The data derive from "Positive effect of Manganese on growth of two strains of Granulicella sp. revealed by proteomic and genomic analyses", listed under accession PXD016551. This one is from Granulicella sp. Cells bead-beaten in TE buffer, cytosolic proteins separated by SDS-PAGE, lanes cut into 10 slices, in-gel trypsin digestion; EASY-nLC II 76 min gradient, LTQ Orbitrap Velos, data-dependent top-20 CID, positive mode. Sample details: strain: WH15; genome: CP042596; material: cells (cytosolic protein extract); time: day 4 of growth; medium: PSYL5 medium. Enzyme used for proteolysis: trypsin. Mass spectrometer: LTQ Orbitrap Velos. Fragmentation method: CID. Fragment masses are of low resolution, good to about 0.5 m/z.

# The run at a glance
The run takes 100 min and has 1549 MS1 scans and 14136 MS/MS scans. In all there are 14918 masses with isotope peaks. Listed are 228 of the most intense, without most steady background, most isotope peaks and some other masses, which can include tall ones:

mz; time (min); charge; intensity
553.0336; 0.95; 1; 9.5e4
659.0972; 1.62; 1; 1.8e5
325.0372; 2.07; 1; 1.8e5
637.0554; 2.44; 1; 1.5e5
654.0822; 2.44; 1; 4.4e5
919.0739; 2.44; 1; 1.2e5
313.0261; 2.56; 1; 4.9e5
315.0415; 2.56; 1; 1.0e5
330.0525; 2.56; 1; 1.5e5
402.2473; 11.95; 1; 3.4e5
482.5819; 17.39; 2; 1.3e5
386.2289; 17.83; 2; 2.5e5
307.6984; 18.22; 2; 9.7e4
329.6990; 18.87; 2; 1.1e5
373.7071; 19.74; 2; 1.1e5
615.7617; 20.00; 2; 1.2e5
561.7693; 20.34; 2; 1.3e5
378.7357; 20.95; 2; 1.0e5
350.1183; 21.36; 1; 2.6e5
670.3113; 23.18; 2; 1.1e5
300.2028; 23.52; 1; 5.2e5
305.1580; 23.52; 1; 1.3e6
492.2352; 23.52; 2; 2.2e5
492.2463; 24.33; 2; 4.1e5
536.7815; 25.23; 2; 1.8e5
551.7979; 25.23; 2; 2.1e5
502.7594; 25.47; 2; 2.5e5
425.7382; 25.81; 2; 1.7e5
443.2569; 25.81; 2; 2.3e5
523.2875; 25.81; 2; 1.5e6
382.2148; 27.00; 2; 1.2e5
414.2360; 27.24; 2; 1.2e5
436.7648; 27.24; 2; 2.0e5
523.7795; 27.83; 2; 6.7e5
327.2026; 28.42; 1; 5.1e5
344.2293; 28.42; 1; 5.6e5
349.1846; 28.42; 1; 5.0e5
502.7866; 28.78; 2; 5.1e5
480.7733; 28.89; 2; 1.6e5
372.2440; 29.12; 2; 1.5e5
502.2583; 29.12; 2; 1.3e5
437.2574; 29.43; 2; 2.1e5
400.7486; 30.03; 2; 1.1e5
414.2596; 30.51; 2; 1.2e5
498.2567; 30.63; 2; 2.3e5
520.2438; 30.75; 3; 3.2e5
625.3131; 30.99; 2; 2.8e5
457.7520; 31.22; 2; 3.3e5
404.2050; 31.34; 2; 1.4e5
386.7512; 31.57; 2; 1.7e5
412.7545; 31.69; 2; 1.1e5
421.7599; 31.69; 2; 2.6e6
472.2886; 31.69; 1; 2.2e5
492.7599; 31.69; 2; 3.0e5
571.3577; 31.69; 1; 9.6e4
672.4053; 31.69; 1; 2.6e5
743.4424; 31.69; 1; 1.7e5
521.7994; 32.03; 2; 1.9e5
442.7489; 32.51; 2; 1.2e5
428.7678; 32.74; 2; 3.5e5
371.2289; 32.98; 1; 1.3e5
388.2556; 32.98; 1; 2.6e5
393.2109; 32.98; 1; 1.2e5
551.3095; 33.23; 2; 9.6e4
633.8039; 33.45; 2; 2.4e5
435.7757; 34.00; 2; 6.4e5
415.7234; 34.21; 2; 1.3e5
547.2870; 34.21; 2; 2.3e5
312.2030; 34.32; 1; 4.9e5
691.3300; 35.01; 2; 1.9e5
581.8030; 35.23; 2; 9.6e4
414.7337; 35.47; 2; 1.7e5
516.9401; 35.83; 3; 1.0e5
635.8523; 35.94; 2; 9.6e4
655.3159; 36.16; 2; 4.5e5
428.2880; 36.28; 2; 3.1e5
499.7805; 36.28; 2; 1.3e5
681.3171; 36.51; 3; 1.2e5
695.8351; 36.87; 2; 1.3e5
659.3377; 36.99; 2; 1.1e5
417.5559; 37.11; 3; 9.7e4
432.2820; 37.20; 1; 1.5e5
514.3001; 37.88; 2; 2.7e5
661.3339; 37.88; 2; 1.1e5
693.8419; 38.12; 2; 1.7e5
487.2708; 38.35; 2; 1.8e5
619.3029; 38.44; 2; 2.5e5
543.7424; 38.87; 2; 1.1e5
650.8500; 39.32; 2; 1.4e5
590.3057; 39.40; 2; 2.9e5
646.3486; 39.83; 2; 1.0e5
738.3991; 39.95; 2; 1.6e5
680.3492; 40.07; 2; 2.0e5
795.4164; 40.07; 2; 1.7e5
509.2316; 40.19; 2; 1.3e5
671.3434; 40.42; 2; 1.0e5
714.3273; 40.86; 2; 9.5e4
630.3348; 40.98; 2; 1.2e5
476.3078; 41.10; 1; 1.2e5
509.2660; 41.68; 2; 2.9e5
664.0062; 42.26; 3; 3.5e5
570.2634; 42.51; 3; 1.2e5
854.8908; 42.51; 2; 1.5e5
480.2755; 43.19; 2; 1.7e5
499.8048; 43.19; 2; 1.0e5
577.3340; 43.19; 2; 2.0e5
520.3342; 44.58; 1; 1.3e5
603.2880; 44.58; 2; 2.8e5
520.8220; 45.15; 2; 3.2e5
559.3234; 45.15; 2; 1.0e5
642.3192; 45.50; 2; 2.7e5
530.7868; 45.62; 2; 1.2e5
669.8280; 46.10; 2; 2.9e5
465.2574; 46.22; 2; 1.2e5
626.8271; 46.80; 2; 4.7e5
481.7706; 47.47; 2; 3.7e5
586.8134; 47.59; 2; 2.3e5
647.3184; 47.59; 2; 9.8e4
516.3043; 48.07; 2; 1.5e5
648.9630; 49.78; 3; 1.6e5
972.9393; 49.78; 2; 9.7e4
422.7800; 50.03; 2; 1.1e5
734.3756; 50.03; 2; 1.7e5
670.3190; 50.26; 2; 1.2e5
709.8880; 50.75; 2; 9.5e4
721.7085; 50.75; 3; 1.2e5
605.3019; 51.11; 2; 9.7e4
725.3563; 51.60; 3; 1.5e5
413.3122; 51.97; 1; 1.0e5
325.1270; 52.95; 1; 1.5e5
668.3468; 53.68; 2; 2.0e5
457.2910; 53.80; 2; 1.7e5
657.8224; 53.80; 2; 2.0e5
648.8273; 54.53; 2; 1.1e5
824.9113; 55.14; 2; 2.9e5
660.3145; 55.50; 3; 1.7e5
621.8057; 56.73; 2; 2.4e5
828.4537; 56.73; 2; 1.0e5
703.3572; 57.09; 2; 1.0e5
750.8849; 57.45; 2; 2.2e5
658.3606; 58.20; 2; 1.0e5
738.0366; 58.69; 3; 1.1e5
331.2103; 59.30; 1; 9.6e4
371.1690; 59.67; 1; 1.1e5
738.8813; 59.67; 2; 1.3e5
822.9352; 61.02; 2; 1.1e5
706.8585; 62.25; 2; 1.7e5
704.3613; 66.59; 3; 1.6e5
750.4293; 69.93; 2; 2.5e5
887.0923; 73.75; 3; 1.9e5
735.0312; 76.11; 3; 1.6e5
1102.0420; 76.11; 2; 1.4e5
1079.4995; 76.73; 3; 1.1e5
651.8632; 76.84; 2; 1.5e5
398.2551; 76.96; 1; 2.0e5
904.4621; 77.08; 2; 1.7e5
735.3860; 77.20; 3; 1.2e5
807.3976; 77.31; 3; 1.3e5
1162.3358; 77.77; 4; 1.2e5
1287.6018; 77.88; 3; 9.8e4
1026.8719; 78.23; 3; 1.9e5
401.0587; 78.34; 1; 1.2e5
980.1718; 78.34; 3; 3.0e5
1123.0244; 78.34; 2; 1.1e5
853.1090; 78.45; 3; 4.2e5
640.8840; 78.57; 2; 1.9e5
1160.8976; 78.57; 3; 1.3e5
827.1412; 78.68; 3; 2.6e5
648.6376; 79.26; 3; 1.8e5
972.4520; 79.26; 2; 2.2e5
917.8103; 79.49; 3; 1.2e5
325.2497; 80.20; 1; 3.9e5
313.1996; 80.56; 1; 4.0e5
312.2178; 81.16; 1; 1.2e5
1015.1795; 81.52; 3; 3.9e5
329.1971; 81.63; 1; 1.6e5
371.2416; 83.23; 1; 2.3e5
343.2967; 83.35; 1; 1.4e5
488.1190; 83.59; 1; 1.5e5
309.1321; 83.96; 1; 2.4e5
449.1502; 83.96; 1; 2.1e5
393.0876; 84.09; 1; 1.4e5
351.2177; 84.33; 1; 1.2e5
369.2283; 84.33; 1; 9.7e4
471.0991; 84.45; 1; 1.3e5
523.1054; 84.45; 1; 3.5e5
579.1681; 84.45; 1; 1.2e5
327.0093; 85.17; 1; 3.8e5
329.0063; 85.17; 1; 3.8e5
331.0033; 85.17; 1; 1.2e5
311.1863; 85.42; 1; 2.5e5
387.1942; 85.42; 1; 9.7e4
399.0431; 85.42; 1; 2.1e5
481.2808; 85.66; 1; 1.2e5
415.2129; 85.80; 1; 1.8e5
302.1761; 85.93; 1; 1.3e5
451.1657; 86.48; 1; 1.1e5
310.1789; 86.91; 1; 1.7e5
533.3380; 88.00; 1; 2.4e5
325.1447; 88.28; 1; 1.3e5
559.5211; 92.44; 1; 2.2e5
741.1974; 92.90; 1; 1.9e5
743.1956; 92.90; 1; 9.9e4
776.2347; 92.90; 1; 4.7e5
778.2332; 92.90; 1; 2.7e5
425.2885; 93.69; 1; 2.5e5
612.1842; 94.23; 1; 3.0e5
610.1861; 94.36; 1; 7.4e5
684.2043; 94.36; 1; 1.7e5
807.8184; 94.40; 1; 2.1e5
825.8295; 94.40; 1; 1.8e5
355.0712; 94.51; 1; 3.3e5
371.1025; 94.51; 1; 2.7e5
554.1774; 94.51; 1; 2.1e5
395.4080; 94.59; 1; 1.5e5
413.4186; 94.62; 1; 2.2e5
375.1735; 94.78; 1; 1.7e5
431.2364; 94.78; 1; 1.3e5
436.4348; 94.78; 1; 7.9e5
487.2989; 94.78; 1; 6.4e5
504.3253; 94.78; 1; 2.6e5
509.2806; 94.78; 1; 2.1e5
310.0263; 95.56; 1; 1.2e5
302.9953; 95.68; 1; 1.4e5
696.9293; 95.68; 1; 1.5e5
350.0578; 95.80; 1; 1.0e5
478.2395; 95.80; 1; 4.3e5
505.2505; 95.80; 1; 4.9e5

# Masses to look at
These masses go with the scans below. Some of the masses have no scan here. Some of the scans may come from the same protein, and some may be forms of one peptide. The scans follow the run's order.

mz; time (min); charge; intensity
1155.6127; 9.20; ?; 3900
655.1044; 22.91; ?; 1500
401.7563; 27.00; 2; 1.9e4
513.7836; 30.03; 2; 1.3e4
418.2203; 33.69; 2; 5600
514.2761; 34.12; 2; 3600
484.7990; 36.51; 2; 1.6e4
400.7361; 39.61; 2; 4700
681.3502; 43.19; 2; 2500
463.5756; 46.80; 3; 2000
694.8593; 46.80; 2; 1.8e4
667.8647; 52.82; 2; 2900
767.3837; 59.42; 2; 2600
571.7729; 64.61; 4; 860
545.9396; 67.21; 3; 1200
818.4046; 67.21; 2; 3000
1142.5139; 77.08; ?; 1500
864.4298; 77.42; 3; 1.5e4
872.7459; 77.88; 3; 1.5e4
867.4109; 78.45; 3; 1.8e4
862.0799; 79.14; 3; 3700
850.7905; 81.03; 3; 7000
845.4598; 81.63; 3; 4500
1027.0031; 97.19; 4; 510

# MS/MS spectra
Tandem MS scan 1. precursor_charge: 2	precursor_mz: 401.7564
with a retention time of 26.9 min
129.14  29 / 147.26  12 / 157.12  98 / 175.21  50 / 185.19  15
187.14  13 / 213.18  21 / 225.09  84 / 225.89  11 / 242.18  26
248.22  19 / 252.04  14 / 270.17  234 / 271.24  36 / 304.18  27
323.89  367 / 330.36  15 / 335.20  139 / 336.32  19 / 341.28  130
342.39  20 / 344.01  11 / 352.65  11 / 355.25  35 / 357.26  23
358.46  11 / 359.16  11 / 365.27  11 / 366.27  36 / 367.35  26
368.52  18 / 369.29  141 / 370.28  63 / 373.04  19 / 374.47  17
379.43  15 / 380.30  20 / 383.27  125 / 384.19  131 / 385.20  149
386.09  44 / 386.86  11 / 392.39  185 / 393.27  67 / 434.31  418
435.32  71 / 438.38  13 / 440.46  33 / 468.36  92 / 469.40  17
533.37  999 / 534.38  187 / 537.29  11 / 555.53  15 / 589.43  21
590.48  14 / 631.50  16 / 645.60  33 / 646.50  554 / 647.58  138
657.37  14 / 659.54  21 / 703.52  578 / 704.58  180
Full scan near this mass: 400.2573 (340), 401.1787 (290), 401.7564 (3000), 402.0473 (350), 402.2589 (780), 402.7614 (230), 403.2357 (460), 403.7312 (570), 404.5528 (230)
Ion assignments:
m/z 157.12: b2
m/z 242.18: a3
m/z 270.17: b3
m/z 323.89: y6 2+
m/z 335.20: y3
m/z 341.28: a4
m/z 369.29: b4
m/z 434.31: y4
m/z 435.32: y4 isotope
m/z 468.36: b5
m/z 469.40: b5 isotope
m/z 533.37: y5
m/z 534.38: y5 isotope
m/z 646.50: y6
m/z 647.58: y6 isotope
m/z 703.52: y7
m/z 704.58: y7 isotope
Proposed sequence: VGLVVSTK
Assignment confidence: tentative, 50%
Could also be: VGIVVSTK (tentative, 50%)
Leucine and isoleucine cannot be told apart here.
From: Small ribosomal subunit protein uS17 (rpsQ, A0A7W8E292, Granulicella aggregans)

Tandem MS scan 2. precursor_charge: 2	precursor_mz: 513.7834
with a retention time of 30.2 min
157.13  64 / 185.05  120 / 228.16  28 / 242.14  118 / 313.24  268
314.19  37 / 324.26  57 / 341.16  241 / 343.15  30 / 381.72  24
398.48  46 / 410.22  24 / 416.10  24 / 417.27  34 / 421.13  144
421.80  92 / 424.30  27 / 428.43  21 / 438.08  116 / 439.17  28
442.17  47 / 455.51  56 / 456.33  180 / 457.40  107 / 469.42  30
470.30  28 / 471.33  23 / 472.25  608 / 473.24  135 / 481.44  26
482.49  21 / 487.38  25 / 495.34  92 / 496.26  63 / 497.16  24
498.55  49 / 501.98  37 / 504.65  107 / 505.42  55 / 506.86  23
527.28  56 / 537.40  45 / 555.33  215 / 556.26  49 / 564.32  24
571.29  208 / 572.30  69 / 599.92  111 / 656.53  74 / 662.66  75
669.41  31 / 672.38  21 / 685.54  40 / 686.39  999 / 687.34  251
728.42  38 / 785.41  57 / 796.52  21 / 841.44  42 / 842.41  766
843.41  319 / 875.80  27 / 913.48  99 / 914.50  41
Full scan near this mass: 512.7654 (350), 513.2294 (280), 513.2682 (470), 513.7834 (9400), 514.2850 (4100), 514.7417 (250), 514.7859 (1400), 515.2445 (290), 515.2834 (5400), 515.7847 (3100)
Ion assignments:
m/z 157.13: a2
m/z 185.05: b2
m/z 242.14: b3
m/z 313.24: a4
m/z 341.16: b4
m/z 421.80: y8 2+
m/z 456.33: b5
m/z 472.25: y4
m/z 473.24: y4 isotope
m/z 504.65: prec-H2O 2+
m/z 527.28: a6
m/z 555.33: b6
m/z 556.26: b6 isotope
m/z 571.29: y5
m/z 572.30: y5 isotope
m/z 669.41: y6-NH3
m/z 686.39: y6
m/z 687.34: y6 isotope
m/z 785.41: y7
m/z 842.41: y8
m/z 843.41: y8 isotope
m/z 913.48: y9
m/z 914.50: y9 isotope
Proposed sequence: IAGVDVPNNK
Assignment confidence: firm, 99%
From: Small ribosomal subunit protein uS13 (rpsM, A0A7W8E285, Granulicella aggregans)

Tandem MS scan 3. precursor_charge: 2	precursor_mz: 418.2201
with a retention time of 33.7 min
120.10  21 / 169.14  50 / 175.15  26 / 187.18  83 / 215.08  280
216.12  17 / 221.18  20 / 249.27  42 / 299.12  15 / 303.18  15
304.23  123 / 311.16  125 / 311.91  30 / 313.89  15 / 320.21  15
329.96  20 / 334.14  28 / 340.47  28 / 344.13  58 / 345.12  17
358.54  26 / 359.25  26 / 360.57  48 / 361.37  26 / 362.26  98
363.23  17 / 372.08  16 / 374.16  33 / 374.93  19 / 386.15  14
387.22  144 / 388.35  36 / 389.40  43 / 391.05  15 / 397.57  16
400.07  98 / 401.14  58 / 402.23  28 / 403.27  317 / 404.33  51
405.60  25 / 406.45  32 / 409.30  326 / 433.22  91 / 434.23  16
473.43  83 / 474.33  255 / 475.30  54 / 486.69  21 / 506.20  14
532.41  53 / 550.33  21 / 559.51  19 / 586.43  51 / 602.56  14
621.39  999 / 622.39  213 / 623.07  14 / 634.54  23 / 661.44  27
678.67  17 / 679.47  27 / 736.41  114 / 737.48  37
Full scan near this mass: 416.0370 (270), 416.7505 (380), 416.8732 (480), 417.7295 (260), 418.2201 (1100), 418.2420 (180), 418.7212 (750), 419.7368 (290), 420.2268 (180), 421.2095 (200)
Ion assignments:
m/z 120.10: imm(F)
m/z 175.15: y1
m/z 187.18: a2
m/z 215.08: b2
m/z 304.23: y2
m/z 311.16: y5 2+
m/z 334.14: a3
m/z 344.13: b3-H2O
m/z 362.26: b3
m/z 363.23: b3 isotope
m/z 403.27: y3
m/z 404.33: y3 isotope
m/z 409.30: prec-H2O 2+
m/z 433.22: b4
m/z 434.23: b4 isotope
m/z 474.33: y4
m/z 475.30: y4 isotope
m/z 532.41: b5
m/z 621.39: y5
m/z 622.39: y5 isotope
m/z 661.44: b6
m/z 736.41: y6
m/z 737.48: y6 isotope
Proposed sequence: VDFAVER
Assignment confidence: firm, 99%
From: Arginine decarboxylase (HDF16_002720, A0A7W7ZDP8, Granulicella aggregans)

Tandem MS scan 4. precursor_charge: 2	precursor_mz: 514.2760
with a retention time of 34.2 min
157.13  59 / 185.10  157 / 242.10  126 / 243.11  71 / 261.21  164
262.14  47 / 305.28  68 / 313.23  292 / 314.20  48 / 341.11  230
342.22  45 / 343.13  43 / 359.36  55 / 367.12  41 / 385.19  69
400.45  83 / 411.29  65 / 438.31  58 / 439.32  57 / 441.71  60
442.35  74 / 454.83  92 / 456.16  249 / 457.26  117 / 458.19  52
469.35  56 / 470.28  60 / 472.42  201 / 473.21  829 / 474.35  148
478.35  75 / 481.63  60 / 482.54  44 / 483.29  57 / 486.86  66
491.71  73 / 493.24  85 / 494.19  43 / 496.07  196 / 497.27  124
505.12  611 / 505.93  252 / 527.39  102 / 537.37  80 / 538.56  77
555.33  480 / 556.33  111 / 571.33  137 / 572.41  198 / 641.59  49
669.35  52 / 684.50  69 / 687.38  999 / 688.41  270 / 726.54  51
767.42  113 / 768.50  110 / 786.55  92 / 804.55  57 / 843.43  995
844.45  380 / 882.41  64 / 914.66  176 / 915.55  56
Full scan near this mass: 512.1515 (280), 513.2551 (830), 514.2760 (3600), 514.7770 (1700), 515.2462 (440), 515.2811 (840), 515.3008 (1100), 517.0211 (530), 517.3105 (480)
Against scan 2, this peptide measures about 0.99 Da heavier. Shared peaks include scan 2's b2, b3, b4, b5 and b6.
Ion assignments:
m/z 157.13: a2
m/z 185.10: b2
m/z 242.10: b3
m/z 261.21: y2
m/z 313.23: a4
m/z 341.11: b4
m/z 438.31: b5-H2O
m/z 456.16: b5
m/z 473.21: y4
m/z 474.35: y4 isotope
m/z 505.12: prec-H2O 2+
m/z 537.37: b6-H2O
m/z 555.33: b6
m/z 556.33: b6 isotope
m/z 572.41: y5
m/z 669.35: y6-H2O
m/z 687.38: y6
m/z 688.41: y6 isotope
m/z 767.42: b8
m/z 786.55: y7
m/z 843.43: y8
m/z 844.45: y8 isotope
Proposed sequence: IAGVDVPN[+0.9840]NK
Assignment confidence: good, 90%
Could also be: IAGVDVPNN[+0.9840]K (speculative, 5%)
Too few site-determining ions to place the modification firmly.
From: Small ribosomal subunit protein uS13 (rpsM, A0A7W8E285, Granulicella aggregans)

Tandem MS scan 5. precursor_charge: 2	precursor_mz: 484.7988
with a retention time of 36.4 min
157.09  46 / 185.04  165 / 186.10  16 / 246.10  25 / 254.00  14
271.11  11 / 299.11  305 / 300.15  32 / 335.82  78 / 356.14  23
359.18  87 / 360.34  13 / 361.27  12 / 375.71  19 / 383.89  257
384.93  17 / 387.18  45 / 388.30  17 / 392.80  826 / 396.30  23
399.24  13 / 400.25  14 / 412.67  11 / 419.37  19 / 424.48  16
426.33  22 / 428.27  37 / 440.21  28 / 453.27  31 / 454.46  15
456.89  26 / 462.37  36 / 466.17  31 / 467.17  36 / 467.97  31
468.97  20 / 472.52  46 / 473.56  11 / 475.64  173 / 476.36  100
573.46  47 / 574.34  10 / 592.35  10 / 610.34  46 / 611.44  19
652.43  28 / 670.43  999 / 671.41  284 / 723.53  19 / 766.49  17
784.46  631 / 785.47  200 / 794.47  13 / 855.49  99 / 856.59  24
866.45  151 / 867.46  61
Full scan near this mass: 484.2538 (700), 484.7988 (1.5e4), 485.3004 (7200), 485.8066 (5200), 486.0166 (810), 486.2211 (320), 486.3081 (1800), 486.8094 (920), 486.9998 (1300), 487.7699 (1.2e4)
Ion assignments:
m/z 185.04: b2
m/z 246.10: y2
m/z 299.11: b3
m/z 335.82: y6 2+
m/z 359.18: y3
m/z 360.34: y3 isotope
m/z 383.89: y7-H2O 2+
m/z 392.80: y7 2+
m/z 396.30: b4
m/z 428.27: y8 2+
m/z 475.64: prec-H2O 2+
m/z 573.46: y5
m/z 574.34: y5 isotope
m/z 610.34: b6
m/z 611.44: b6 isotope
m/z 652.43: y6-H2O
m/z 670.43: y6
m/z 671.41: y6 isotope
m/z 784.46: y7
m/z 785.47: y7 isotope
m/z 794.47: b8
m/z 855.49: y8
m/z 856.59: y8 isotope
Proposed sequence: IANPTILAR
Assignment confidence: firm, 99%
From: Probable phosphoketolase (GRAN_3312, A0A4Q0SYZ3, Granulicella sibirica)

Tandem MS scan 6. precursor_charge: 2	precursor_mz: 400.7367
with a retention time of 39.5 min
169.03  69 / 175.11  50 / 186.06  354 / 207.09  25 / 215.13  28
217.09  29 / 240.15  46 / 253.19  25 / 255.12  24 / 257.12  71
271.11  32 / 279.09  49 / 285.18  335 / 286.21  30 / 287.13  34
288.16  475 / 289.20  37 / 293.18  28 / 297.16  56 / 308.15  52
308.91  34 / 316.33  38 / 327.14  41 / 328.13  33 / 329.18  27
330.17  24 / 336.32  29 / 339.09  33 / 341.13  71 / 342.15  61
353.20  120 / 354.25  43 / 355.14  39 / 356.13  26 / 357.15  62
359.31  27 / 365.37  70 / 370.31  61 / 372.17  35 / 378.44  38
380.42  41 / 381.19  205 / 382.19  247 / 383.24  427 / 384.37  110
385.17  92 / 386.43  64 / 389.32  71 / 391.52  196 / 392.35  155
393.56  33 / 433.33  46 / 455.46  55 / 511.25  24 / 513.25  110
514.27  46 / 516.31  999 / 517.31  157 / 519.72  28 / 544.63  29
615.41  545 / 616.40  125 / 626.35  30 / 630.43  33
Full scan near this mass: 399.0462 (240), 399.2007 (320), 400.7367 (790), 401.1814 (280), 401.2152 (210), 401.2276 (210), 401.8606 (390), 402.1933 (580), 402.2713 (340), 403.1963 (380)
Ion assignments:
m/z 169.03: b2-NH3
m/z 175.11: y1
m/z 186.06: b2
m/z 257.12: a3
m/z 285.18: b3
m/z 288.16: y2
m/z 381.19: b4-NH3
m/z 391.52: prec-H2O 2+
m/z 513.25: b5
m/z 514.27: b5 isotope
m/z 516.31: y4
m/z 517.31: y4 isotope
m/z 615.41: y5
m/z 616.40: y5 isotope
m/z 626.35: b6
Proposed sequence: ANVLDLR
Assignment confidence: fair, 80%
From: ATP synthase gamma chain (atpG, A0A7W7ZAF7, Granulicella aggregans), if the peptide is right

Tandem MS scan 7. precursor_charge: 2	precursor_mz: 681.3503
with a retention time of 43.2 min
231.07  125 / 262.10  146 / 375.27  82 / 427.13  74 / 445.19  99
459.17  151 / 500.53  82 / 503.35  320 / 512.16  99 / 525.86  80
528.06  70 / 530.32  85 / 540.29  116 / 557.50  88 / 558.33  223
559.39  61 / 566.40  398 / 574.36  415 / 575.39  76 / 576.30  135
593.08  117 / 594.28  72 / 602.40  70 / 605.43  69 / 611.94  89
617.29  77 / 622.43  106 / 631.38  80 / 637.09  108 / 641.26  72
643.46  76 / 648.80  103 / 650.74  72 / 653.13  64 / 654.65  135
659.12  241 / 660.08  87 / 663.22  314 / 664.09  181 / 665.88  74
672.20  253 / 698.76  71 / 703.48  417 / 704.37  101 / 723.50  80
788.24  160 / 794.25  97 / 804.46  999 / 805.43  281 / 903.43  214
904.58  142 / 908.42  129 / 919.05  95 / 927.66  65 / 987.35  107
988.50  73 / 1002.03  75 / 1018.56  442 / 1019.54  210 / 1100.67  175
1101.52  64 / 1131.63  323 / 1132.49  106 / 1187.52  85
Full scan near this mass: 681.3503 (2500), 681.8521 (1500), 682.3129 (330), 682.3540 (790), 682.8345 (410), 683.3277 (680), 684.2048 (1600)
Ion assignments:
m/z 231.07: b2
m/z 262.10: y2
m/z 375.27: y3
m/z 459.17: b4
m/z 503.35: y4
m/z 530.32: a5
m/z 540.29: b5-H2O
m/z 558.33: b5
m/z 559.39: b5 isotope
m/z 566.40: y10 2+
m/z 574.36: y5
m/z 575.39: y5 isotope
m/z 641.26: b6-H2O
m/z 672.20: prec-H2O 2+
m/z 703.48: y6
m/z 704.37: y6 isotope
m/z 788.24: b7
m/z 804.46: y7
m/z 805.43: y7 isotope
m/z 903.43: y8
m/z 904.58: y8 isotope
m/z 987.35: b9
m/z 988.50: b9 isotope
m/z 1018.56: y9
m/z 1019.54: y9 isotope
m/z 1100.67: b10
m/z 1101.52: b10 isotope
m/z 1131.63: y10
m/z 1132.49: y10 isotope
m/z 1187.52: b11
Proposed sequence: TEIDVTEAQLSR
Assignment confidence: firm, 99%
From: a variant or close relative of Soluble pyridine nucleotide transhydrogenase (HDF16_003075, A0A7W7ZFH2, Granulicella aggregans)

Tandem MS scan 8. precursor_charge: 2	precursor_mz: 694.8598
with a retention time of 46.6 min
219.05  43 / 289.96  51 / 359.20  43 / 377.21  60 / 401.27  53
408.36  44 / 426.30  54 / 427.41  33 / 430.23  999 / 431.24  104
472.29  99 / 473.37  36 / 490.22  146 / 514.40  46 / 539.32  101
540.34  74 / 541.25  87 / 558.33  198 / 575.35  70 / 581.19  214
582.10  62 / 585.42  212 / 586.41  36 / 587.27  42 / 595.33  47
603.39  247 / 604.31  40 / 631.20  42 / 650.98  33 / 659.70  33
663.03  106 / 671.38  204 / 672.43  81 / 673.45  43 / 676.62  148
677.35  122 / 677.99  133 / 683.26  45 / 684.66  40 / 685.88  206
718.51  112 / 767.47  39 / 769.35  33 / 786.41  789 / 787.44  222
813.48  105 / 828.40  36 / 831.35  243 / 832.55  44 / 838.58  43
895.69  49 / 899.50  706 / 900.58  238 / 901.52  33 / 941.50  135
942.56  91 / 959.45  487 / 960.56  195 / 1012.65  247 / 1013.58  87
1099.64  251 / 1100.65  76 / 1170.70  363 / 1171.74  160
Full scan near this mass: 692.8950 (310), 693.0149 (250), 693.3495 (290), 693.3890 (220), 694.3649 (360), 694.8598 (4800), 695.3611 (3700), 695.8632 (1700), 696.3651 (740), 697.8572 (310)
Ion assignments:
m/z 219.05: b2
m/z 359.20: b4-H2O
m/z 377.21: b4
m/z 430.23: y4
m/z 431.24: y4 isotope
m/z 472.29: b5-H2O
m/z 473.37: b5-H2O isotope
m/z 490.22: b5
m/z 541.25: y5-NH3
m/z 558.33: y5
m/z 575.35: a6
m/z 585.42: b6-H2O
m/z 586.41: b6-H2O isotope
m/z 603.39: b6
m/z 604.31: b6 isotope
m/z 671.38: y6
m/z 672.43: y6 isotope
m/z 685.88: prec-H2O 2+
m/z 769.35: y7-NH3
m/z 786.41: y7
m/z 787.44: y7 isotope
m/z 813.48: b8-H2O
m/z 831.35: b8
m/z 832.55: b8 isotope
m/z 899.50: y8
m/z 900.58: y8 isotope
m/z 941.50: b9-H2O
m/z 942.56: b9-H2O isotope
m/z 959.45: b9
m/z 960.56: b9 isotope
m/z 1012.65: y9
m/z 1013.58: y9 isotope
m/z 1099.64: y10
m/z 1100.65: y10 isotope
m/z 1170.70: y11
m/z 1171.74: y11 isotope
Proposed sequence: AM[+15.9949]ASLIDLQPGEK
Assignment confidence: firm, 99%
From: DNA gyrase subunit A (gyrA, A0A7W7ZEH7, Granulicella aggregans)

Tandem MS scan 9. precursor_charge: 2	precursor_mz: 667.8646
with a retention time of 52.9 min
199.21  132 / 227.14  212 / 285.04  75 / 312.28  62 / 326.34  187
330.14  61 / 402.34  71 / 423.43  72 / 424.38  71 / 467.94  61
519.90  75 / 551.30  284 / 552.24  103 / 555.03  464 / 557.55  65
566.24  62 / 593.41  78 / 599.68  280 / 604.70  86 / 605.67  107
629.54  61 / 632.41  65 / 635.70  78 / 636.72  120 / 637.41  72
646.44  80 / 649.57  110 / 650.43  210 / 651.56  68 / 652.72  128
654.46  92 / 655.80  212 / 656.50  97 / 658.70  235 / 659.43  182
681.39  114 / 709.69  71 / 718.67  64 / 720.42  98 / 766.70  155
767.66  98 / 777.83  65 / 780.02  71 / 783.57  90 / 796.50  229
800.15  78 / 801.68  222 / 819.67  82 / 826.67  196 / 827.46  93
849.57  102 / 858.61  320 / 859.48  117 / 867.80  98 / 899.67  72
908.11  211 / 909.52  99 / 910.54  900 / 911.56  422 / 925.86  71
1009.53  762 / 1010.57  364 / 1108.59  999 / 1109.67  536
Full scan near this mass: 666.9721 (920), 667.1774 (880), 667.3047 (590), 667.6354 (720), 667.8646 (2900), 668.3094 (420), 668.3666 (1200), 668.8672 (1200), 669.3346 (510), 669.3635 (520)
Ion assignments:
m/z 199.21: a2
m/z 227.14: b2
m/z 326.34: b3
m/z 555.03: y9 2+
m/z 637.41: b6-NH3
m/z 654.46: b6
m/z 681.39: y5
m/z 783.57: b7
m/z 796.50: y6
m/z 910.54: y7
m/z 911.56: y7 isotope
m/z 1009.53: y8
m/z 1010.57: y8 isotope
m/z 1108.59: y9
m/z 1109.67: y9 isotope
Proposed sequence: LLVVNDEYELK
Assignment confidence: firm, 99%
From: Inosine-5'-monophosphate dehydrogenase (guaB, A0A7W8E1H3, Granulicella aggregans)

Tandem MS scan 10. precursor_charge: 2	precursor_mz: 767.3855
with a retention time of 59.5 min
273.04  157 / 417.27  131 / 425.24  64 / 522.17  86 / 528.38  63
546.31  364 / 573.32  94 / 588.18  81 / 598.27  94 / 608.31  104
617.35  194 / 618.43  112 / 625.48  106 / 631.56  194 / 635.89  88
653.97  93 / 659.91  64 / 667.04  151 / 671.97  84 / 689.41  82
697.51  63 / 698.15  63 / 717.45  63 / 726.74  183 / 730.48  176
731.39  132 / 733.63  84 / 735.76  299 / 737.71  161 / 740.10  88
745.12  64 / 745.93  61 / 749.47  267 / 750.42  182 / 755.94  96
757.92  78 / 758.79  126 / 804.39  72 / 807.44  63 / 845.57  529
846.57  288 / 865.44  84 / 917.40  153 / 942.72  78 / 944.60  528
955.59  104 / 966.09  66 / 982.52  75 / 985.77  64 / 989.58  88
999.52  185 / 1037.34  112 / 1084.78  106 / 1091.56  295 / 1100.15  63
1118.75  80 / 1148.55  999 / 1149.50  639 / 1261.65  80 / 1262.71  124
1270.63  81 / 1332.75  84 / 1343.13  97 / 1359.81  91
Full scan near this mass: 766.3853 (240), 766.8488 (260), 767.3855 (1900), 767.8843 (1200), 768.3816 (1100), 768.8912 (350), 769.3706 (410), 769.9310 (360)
Ion assignments:
m/z 273.04: b3
m/z 417.27: y3
m/z 425.24: b5-H2O
m/z 528.38: y4-H2O
m/z 546.31: y4
m/z 573.32: b6-NH3
m/z 617.35: y5
m/z 631.56: y11 2+
m/z 667.04: y12 2+
m/z 689.41: b7
m/z 730.48: y6
m/z 804.39: b8
m/z 845.57: y7
m/z 846.57: y7 isotope
m/z 917.40: b9
m/z 944.60: y8
m/z 1091.56: y9
m/z 1148.55: y10
m/z 1149.50: y10 isotope
m/z 1261.65: y11
m/z 1332.75: y12
m/z 1359.81: b13
Proposed sequence: SNALGM[+15.9949]VDLAELER
Assignment confidence: firm, 99%
From: Probable glycine dehydrogenase (decarboxylating) subunit 2 (gcvPB, A0A4Q0T7H5, Granulicella sibirica)

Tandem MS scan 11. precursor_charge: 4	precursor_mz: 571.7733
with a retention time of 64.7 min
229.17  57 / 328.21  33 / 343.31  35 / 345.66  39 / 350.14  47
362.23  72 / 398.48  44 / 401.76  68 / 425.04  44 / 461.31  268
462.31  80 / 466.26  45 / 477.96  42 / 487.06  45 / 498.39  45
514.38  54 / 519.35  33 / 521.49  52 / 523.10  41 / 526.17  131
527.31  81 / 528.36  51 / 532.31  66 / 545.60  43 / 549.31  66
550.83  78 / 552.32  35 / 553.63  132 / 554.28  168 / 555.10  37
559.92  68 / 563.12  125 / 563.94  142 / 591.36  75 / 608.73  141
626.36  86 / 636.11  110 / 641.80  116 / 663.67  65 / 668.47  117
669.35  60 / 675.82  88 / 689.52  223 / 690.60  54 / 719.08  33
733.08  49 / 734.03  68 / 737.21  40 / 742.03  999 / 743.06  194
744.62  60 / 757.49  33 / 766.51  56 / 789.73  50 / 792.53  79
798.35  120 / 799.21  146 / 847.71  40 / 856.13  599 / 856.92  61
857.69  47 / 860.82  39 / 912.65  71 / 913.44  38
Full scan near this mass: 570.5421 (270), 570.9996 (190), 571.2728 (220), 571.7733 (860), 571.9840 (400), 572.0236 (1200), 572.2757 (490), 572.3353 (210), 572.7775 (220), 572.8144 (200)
Ion assignments:
m/z 362.23: y3
m/z 461.31: y4
m/z 462.31: y4 isotope
m/z 608.73: b16 3+
m/z 641.80: b17 3+
m/z 668.47: b12 2+
m/z 689.52: y6
m/z 690.60: y6 isotope
m/z 742.03: b13 2+
m/z 798.35: b14 2+
m/z 856.13: b15 2+
Proposed sequence: QDHN[+0.9840]GFTHQDPGFLDIVTNK
Assignment confidence: tentative, 60%
Could also be: QDHNGFTHQ[+0.9840]DPGFLDIVTNK (speculative, 15%); Q[+0.9840]DHNGFTHQDPGFLDIVTNK (speculative, 5%)
Too few site-determining ions to place the modification firmly.
From: Probable phosphoketolase (GRAN_3312, A0A4Q0SYZ3, Granulicella sibirica)

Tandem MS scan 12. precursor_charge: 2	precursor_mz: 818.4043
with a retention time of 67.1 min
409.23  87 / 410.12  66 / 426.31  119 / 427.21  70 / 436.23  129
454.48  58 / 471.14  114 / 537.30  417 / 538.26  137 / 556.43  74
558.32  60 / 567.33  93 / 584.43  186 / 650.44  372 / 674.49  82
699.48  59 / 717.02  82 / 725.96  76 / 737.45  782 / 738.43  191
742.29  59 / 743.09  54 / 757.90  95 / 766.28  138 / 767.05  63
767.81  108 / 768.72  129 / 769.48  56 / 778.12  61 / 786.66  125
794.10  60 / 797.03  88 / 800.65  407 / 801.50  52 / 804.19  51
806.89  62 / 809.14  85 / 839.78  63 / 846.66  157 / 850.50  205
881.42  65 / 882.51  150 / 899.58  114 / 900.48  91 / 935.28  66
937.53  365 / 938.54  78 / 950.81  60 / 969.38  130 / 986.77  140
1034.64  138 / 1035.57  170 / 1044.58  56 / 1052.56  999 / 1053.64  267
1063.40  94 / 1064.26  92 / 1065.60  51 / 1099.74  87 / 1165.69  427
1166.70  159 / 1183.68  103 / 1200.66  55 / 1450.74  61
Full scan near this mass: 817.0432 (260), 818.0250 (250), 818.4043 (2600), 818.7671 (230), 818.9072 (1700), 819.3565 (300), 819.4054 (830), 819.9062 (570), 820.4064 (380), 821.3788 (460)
Ion assignments:
m/z 436.23: y3
m/z 471.14: b5
m/z 537.30: y4
m/z 538.26: y4 isotope
m/z 556.43: a6
m/z 567.33: b6-NH3
m/z 584.43: b6
m/z 650.44: y5
m/z 699.48: b7
m/z 717.02: y13-H2O 2+
m/z 725.96: y13 2+
m/z 737.45: y6
m/z 738.43: y6 isotope
m/z 850.50: y7
m/z 881.42: b9-H2O
m/z 882.51: b9-NH3
m/z 899.58: b9
m/z 937.53: y8
m/z 938.54: y8 isotope
m/z 1034.64: y9-H2O
m/z 1035.57: y9-NH3
m/z 1052.56: y9
m/z 1053.64: y9 isotope
m/z 1099.74: b11
m/z 1165.69: y10
m/z 1166.70: y10 isotope
m/z 1183.68: b12-NH3
m/z 1200.66: b12
m/z 1450.74: y13
Proposed sequence: NAGDLIDSLSLTM[+15.9949]NR
Assignment confidence: firm, 99%
From: ATP synthase gamma chain (atpG, A0A7W7ZAF7, Granulicella aggregans)

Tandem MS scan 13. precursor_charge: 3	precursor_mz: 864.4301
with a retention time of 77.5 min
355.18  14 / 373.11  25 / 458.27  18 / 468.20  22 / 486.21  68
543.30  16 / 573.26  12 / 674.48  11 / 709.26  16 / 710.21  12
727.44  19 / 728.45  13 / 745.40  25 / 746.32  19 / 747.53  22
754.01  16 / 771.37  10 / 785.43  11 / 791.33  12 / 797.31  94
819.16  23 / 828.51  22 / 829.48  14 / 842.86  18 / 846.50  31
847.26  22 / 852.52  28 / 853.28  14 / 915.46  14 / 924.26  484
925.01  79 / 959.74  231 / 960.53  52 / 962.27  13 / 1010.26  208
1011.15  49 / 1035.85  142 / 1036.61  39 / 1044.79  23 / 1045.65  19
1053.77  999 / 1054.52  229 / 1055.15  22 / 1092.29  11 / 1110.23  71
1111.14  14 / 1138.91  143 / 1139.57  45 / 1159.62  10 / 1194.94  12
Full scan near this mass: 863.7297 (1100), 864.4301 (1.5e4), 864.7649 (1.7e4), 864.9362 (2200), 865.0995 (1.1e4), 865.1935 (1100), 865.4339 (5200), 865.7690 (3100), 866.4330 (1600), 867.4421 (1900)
Ion assignments: no ion series assigned
Proposed sequence: none found

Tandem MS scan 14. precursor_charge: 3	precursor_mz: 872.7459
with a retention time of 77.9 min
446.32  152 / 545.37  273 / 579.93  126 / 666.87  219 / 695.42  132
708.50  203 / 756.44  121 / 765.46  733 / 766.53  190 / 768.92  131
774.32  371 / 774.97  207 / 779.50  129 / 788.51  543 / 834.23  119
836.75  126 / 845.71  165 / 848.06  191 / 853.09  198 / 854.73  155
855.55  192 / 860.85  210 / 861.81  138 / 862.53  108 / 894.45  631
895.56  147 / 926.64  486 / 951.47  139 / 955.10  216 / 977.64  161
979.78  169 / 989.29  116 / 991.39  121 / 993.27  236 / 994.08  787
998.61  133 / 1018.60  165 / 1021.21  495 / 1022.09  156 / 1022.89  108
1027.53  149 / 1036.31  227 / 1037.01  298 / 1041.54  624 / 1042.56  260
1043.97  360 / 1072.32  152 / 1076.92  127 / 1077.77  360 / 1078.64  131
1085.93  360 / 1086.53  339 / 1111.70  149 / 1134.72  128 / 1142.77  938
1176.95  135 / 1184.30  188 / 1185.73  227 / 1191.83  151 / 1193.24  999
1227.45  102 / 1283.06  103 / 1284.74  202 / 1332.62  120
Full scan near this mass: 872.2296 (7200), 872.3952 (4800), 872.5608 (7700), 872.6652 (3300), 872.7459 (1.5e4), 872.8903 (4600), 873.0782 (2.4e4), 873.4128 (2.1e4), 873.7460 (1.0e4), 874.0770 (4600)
Ion assignments:
m/z 446.32: y4
m/z 545.37: y5
m/z 666.87: b11 2+
m/z 695.42: b12 2+
m/z 708.50: y6
m/z 765.46: y7
m/z 766.53: y7 isotope
m/z 779.50: b13-H2O 2+
m/z 788.51: b13 2+
m/z 853.09: b14-H2O 2+
m/z 894.45: y8
m/z 895.56: y8 isotope
m/z 926.64: b15 2+
m/z 955.10: b16 2+
m/z 1027.53: b17-H2O 2+
m/z 1041.54: y9
m/z 1042.56: y9 isotope
m/z 1085.93: b18 2+
m/z 1142.77: b19 2+
m/z 1184.30: b20-H2O 2+
m/z 1185.73: y20 2+
m/z 1193.24: b20 2+
m/z 1284.74: y11
m/z 1332.62: b11
Proposed sequence: VM[+15.9949]EM[+15.9949]LSEHTLEGWFEGYVLTGR
Assignment confidence: firm, 98%
From: Probable phosphoketolase (GRAN_3312, A0A4Q0SYZ3, Granulicella sibirica)

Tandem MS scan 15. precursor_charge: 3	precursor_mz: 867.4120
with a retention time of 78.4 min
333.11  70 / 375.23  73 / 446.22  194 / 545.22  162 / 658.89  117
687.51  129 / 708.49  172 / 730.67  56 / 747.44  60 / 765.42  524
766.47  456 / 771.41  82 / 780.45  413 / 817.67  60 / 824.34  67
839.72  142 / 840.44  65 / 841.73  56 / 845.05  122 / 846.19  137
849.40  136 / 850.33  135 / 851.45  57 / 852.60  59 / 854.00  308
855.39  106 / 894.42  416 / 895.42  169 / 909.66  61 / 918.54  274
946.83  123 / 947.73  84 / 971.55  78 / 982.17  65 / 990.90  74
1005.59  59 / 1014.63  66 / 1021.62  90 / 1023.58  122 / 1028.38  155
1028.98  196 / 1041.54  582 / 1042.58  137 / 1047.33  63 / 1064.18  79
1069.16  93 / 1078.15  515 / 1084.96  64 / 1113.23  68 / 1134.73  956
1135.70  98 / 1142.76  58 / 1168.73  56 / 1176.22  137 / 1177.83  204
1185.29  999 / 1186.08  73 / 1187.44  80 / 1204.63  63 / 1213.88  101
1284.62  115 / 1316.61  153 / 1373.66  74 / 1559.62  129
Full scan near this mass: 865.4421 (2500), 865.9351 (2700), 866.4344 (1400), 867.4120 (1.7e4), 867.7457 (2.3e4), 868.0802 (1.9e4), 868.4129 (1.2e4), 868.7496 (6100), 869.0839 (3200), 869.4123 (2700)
Relative to scan 14, the neutral mass is about 16.00 Da lighter. Recurring here: that scan's y4, y5, y6, y7, y8, y9 and y11. Moved by the same mass, divided by the ion's charge: that scan's b11 to 1316.61, b11 2+ to 658.89, b12 2+ to 687.51, b13 2+ to 780.45, b15 2+ to 918.54.
Ion assignments:
m/z 333.11: y3
m/z 446.22: y4
m/z 545.22: y5
m/z 658.89: b11 2+
m/z 687.51: b12 2+
m/z 708.49: y6
m/z 747.44: y7-H2O
m/z 765.42: y7
m/z 771.41: b13-H2O 2+
m/z 780.45: b13 2+
m/z 845.05: b14-H2O 2+
m/z 854.00: b14 2+
m/z 894.42: y8
m/z 895.42: y8 isotope
m/z 918.54: b15 2+
m/z 946.83: b16 2+
m/z 982.17: y17-H2O 2+
m/z 990.90: y17 2+
m/z 1023.58: y9-H2O
m/z 1028.38: b17 2+
m/z 1041.54: y9
m/z 1042.58: y9 isotope
m/z 1069.16: b18-H2O 2+
m/z 1078.15: b18 2+
m/z 1113.23: y19 2+
m/z 1134.73: b19 2+
m/z 1168.73: y20-H2O 2+
m/z 1176.22: b20-H2O 2+
m/z 1177.83: y20 2+
m/z 1185.29: b20 2+
m/z 1187.44: b10
m/z 1204.63: b21-H2O 2+
m/z 1213.88: b21 2+
m/z 1284.62: y11
m/z 1316.61: b11
m/z 1373.66: b12
m/z 1559.62: b13
Proposed sequence: VM[+15.9949]EMLSEHTLEGWFEGYVLTGR
Assignment confidence: fair, 65%
Could also be: VMEM[+15.9949]LSEHTLEGWFEGYVLTGR (speculative, 35%)
Too few site-determining ions to place the modification firmly.
From: Probable phosphoketolase (GRAN_3312, A0A4Q0SYZ3, Granulicella sibirica)

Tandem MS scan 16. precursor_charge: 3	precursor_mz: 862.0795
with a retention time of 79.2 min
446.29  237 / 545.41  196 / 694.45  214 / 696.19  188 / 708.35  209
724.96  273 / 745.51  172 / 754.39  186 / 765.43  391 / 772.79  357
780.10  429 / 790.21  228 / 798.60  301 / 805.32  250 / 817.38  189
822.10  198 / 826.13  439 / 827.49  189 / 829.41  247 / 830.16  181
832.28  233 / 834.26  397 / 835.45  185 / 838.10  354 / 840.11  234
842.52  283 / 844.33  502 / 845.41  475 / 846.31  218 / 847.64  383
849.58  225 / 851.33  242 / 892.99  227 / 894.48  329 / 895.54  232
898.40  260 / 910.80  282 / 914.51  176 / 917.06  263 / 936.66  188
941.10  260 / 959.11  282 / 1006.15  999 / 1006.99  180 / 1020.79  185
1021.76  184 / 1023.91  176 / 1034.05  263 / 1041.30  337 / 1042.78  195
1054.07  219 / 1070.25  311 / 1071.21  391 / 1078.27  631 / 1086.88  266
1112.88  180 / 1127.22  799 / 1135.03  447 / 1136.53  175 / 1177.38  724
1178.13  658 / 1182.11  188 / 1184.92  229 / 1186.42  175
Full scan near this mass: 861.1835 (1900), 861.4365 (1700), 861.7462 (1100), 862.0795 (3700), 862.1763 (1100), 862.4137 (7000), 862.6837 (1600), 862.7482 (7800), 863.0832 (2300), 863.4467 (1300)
Relative to scan 14, the neutral mass is about 32.00 Da lighter. The peaks in common include that scan's y4, y5, y6, y7, y8 and y9. Moved by the same mass, divided by the ion's charge: scan 14's b13 2+ to 772.79, b15 2+ to 910.80, b18 2+ to 1070.25.
Ion assignments:
m/z 446.29: y4
m/z 545.41: y5
m/z 708.35: y6
m/z 765.43: y7
m/z 772.79: b13 2+
m/z 894.48: y8
m/z 895.54: y8 isotope
m/z 910.80: b15 2+
m/z 1020.79: b17 2+
m/z 1041.30: y9
m/z 1070.25: b18 2+
m/z 1177.38: b20 2+ or y20 2+
Proposed sequence: VMEMLSEHTLEGWFEGYVLTGR
Assignment confidence: good, 90%
From: Probable phosphoketolase (GRAN_3312, A0A4Q0SYZ3, Granulicella sibirica)

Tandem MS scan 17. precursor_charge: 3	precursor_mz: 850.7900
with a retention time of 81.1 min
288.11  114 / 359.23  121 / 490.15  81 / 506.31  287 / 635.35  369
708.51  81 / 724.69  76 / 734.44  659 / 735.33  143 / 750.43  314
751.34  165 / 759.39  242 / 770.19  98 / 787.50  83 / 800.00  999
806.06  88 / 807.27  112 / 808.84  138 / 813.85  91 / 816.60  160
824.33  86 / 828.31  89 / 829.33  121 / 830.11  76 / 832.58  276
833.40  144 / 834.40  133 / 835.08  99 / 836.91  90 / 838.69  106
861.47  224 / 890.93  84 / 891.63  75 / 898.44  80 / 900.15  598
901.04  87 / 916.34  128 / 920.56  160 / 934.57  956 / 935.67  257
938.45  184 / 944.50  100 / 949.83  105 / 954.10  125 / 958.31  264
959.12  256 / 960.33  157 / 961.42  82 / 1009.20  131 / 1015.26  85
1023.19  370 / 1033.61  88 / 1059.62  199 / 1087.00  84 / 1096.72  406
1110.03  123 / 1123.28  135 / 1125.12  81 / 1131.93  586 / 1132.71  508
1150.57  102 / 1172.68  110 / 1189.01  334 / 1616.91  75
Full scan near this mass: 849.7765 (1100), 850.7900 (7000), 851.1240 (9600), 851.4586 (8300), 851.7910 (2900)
Ion assignments:
m/z 288.11: y2
m/z 359.23: y3
m/z 490.15: b5
m/z 506.31: y4
m/z 635.35: y5
m/z 734.44: y6
m/z 735.33: y6 isotope
m/z 750.43: b16-H2O 2+
m/z 759.39: b16 2+
m/z 800.00: b17-H2O 2+
m/z 808.84: b17 2+
m/z 861.47: b10
m/z 900.15: b19-H2O 2+
m/z 934.57: y8
m/z 935.67: y8 isotope
m/z 1023.19: b21 2+
m/z 1033.61: y9
m/z 1059.62: b12
m/z 1096.72: b22 2+
m/z 1123.28: b23-H2O 2+
m/z 1131.93: b23 2+
m/z 1172.68: b13
m/z 1189.01: b24 2+
m/z 1616.91: b17
Proposed sequence: AGTM[+15.9949]LGSGGIVVLDETVSIVEFALR
Assignment confidence: firm, 99%
From: NADH-quinone oxidoreductase subunit F (HDF16_003649, A0A7W7ZFL5, Granulicella aggregans)

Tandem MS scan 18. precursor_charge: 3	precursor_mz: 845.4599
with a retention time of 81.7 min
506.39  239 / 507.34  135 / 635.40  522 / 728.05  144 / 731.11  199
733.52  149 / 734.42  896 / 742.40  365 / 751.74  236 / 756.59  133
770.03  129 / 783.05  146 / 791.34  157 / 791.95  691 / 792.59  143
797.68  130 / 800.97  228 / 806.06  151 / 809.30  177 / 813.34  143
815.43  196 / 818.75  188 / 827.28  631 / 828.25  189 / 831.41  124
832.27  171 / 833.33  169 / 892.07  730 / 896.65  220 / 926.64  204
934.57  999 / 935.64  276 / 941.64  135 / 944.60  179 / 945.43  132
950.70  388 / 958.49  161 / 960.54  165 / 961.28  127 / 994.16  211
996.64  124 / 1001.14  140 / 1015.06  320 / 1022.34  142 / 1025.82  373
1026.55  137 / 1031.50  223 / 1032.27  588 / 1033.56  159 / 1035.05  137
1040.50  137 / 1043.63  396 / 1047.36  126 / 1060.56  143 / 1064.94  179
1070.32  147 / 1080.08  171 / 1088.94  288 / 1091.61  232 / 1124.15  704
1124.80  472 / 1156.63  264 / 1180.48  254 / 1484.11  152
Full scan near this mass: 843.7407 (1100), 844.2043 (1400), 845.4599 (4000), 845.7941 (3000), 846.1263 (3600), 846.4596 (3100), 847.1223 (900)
Compared with scan 17, this peptide measures about 15.99 Da lighter. Shared peaks include scan 17's y4, y5, y6, y8 and y9. Moved by the same mass, divided by the ion's charge: scan 17's b12 to 1043.63, b13 to 1156.63, b16 2+ to 751.74, b17 2+ to 800.97, b21 2+ to 1015.06.
Ion assignments:
m/z 506.39: y4
m/z 635.40: y5
m/z 734.42: y6
m/z 742.40: b16-H2O 2+
m/z 751.74: b16 2+
m/z 791.95: b17-H2O 2+
m/z 800.97: b17 2+
m/z 892.07: b19-H2O 2+
m/z 934.57: y8
m/z 935.64: y8 isotope
m/z 941.64: b20-H2O 2+
m/z 944.60: b11
m/z 945.43: b11 isotope
m/z 950.70: b20 2+
m/z 1015.06: b21 2+
m/z 1033.56: y9
m/z 1043.63: b12
m/z 1088.94: b22 2+
m/z 1124.15: b23 2+
m/z 1156.63: b13
Proposed sequence: AGTMLGSGGIVVLDETVSIVEFALR
Assignment confidence: good, 90%
From: NADH-quinone oxidoreductase subunit F (HDF16_003649, A0A7W7ZFL5, Granulicella aggregans)

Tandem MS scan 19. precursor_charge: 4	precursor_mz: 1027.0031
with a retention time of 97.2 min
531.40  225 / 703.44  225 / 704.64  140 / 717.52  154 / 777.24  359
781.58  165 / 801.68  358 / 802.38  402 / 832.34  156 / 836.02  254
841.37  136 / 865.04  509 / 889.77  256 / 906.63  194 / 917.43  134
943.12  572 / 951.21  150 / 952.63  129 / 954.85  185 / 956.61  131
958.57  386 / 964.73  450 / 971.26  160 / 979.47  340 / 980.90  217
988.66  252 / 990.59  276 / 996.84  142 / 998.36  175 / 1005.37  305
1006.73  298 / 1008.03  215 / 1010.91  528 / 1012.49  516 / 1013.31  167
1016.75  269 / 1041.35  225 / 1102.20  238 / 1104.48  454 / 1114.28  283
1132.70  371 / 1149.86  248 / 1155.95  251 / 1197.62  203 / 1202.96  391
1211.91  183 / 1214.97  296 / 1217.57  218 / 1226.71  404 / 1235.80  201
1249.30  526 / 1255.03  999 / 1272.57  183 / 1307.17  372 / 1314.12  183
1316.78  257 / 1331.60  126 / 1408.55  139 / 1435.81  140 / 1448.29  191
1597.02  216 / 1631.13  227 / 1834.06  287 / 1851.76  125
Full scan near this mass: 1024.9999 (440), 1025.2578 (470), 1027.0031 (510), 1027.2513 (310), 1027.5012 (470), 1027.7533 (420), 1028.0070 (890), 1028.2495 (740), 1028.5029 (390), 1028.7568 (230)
Ion assignments: no ion series assigned
Proposed sequence: none found

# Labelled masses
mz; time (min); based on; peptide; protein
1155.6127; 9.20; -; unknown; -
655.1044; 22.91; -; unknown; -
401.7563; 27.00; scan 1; VGLVVSTK (I or L uncertain); rpsQ
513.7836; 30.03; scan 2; IAGVDVPNNK; rpsM
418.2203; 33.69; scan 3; VDFAVER; Arginine decarboxylase (A0A7W7ZDP8)
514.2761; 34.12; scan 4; IAGVDVPN[+0.9840]NK (site uncertain); rpsM
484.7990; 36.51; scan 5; IANPTILAR; Probable phosphoketolase (A0A4Q0SYZ3)
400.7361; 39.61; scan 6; ANVLDLR (uncertain); atpG, if the peptide is right
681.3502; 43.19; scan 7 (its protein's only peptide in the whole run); TEIDVTEAQLSR; a variant or close relative of Soluble pyridine nucleotide transhydrogenase (A0A7W7ZFH2) (rests on one peptide)
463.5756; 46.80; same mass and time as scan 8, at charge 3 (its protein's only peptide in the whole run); AM[+15.9949]ASLIDLQPGEK; gyrA (rests on one peptide)
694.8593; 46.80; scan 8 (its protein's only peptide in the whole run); AM[+15.9949]ASLIDLQPGEK; gyrA (rests on one peptide)
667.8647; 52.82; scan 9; LLVVNDEYELK; guaB
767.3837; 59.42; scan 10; SNALGM[+15.9949]VDLAELER; gcvPB
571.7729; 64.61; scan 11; QDHN[+0.9840]GFTHQDPGFLDIVTNK (site uncertain); Probable phosphoketolase (A0A4Q0SYZ3)
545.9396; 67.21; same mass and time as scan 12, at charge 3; NAGDLIDSLSLTM[+15.9949]NR; atpG
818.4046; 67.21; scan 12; NAGDLIDSLSLTM[+15.9949]NR; atpG
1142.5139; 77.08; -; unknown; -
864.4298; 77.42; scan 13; unknown; -
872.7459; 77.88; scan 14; VM[+15.9949]EM[+15.9949]LSEHTLEGWFEGYVLTGR; Probable phosphoketolase (A0A4Q0SYZ3)
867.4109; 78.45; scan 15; VM[+15.9949]EMLSEHTLEGWFEGYVLTGR (site uncertain); Probable phosphoketolase (A0A4Q0SYZ3)
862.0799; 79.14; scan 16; VMEMLSEHTLEGWFEGYVLTGR; Probable phosphoketolase (A0A4Q0SYZ3)
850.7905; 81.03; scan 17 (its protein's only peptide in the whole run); AGTM[+15.9949]LGSGGIVVLDETVSIVEFALR; NADH-quinone oxidoreductase subunit F (A0A7W7ZFL5) (rests on one peptide)
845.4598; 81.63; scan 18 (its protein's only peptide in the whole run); AGTMLGSGGIVVLDETVSIVEFALR; NADH-quinone oxidoreductase subunit F (A0A7W7ZFL5) (rests on one peptide)
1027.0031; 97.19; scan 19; unknown; -

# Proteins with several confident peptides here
- Scans 5, 11, 14, 15 and 16: 3 peptides of Probable phosphoketolase (GRAN_3312, A0A4Q0SYZ3, Granulicella sibirica). These scans cover residues 223-231, 475-496 and 548-567 of its 808 residues.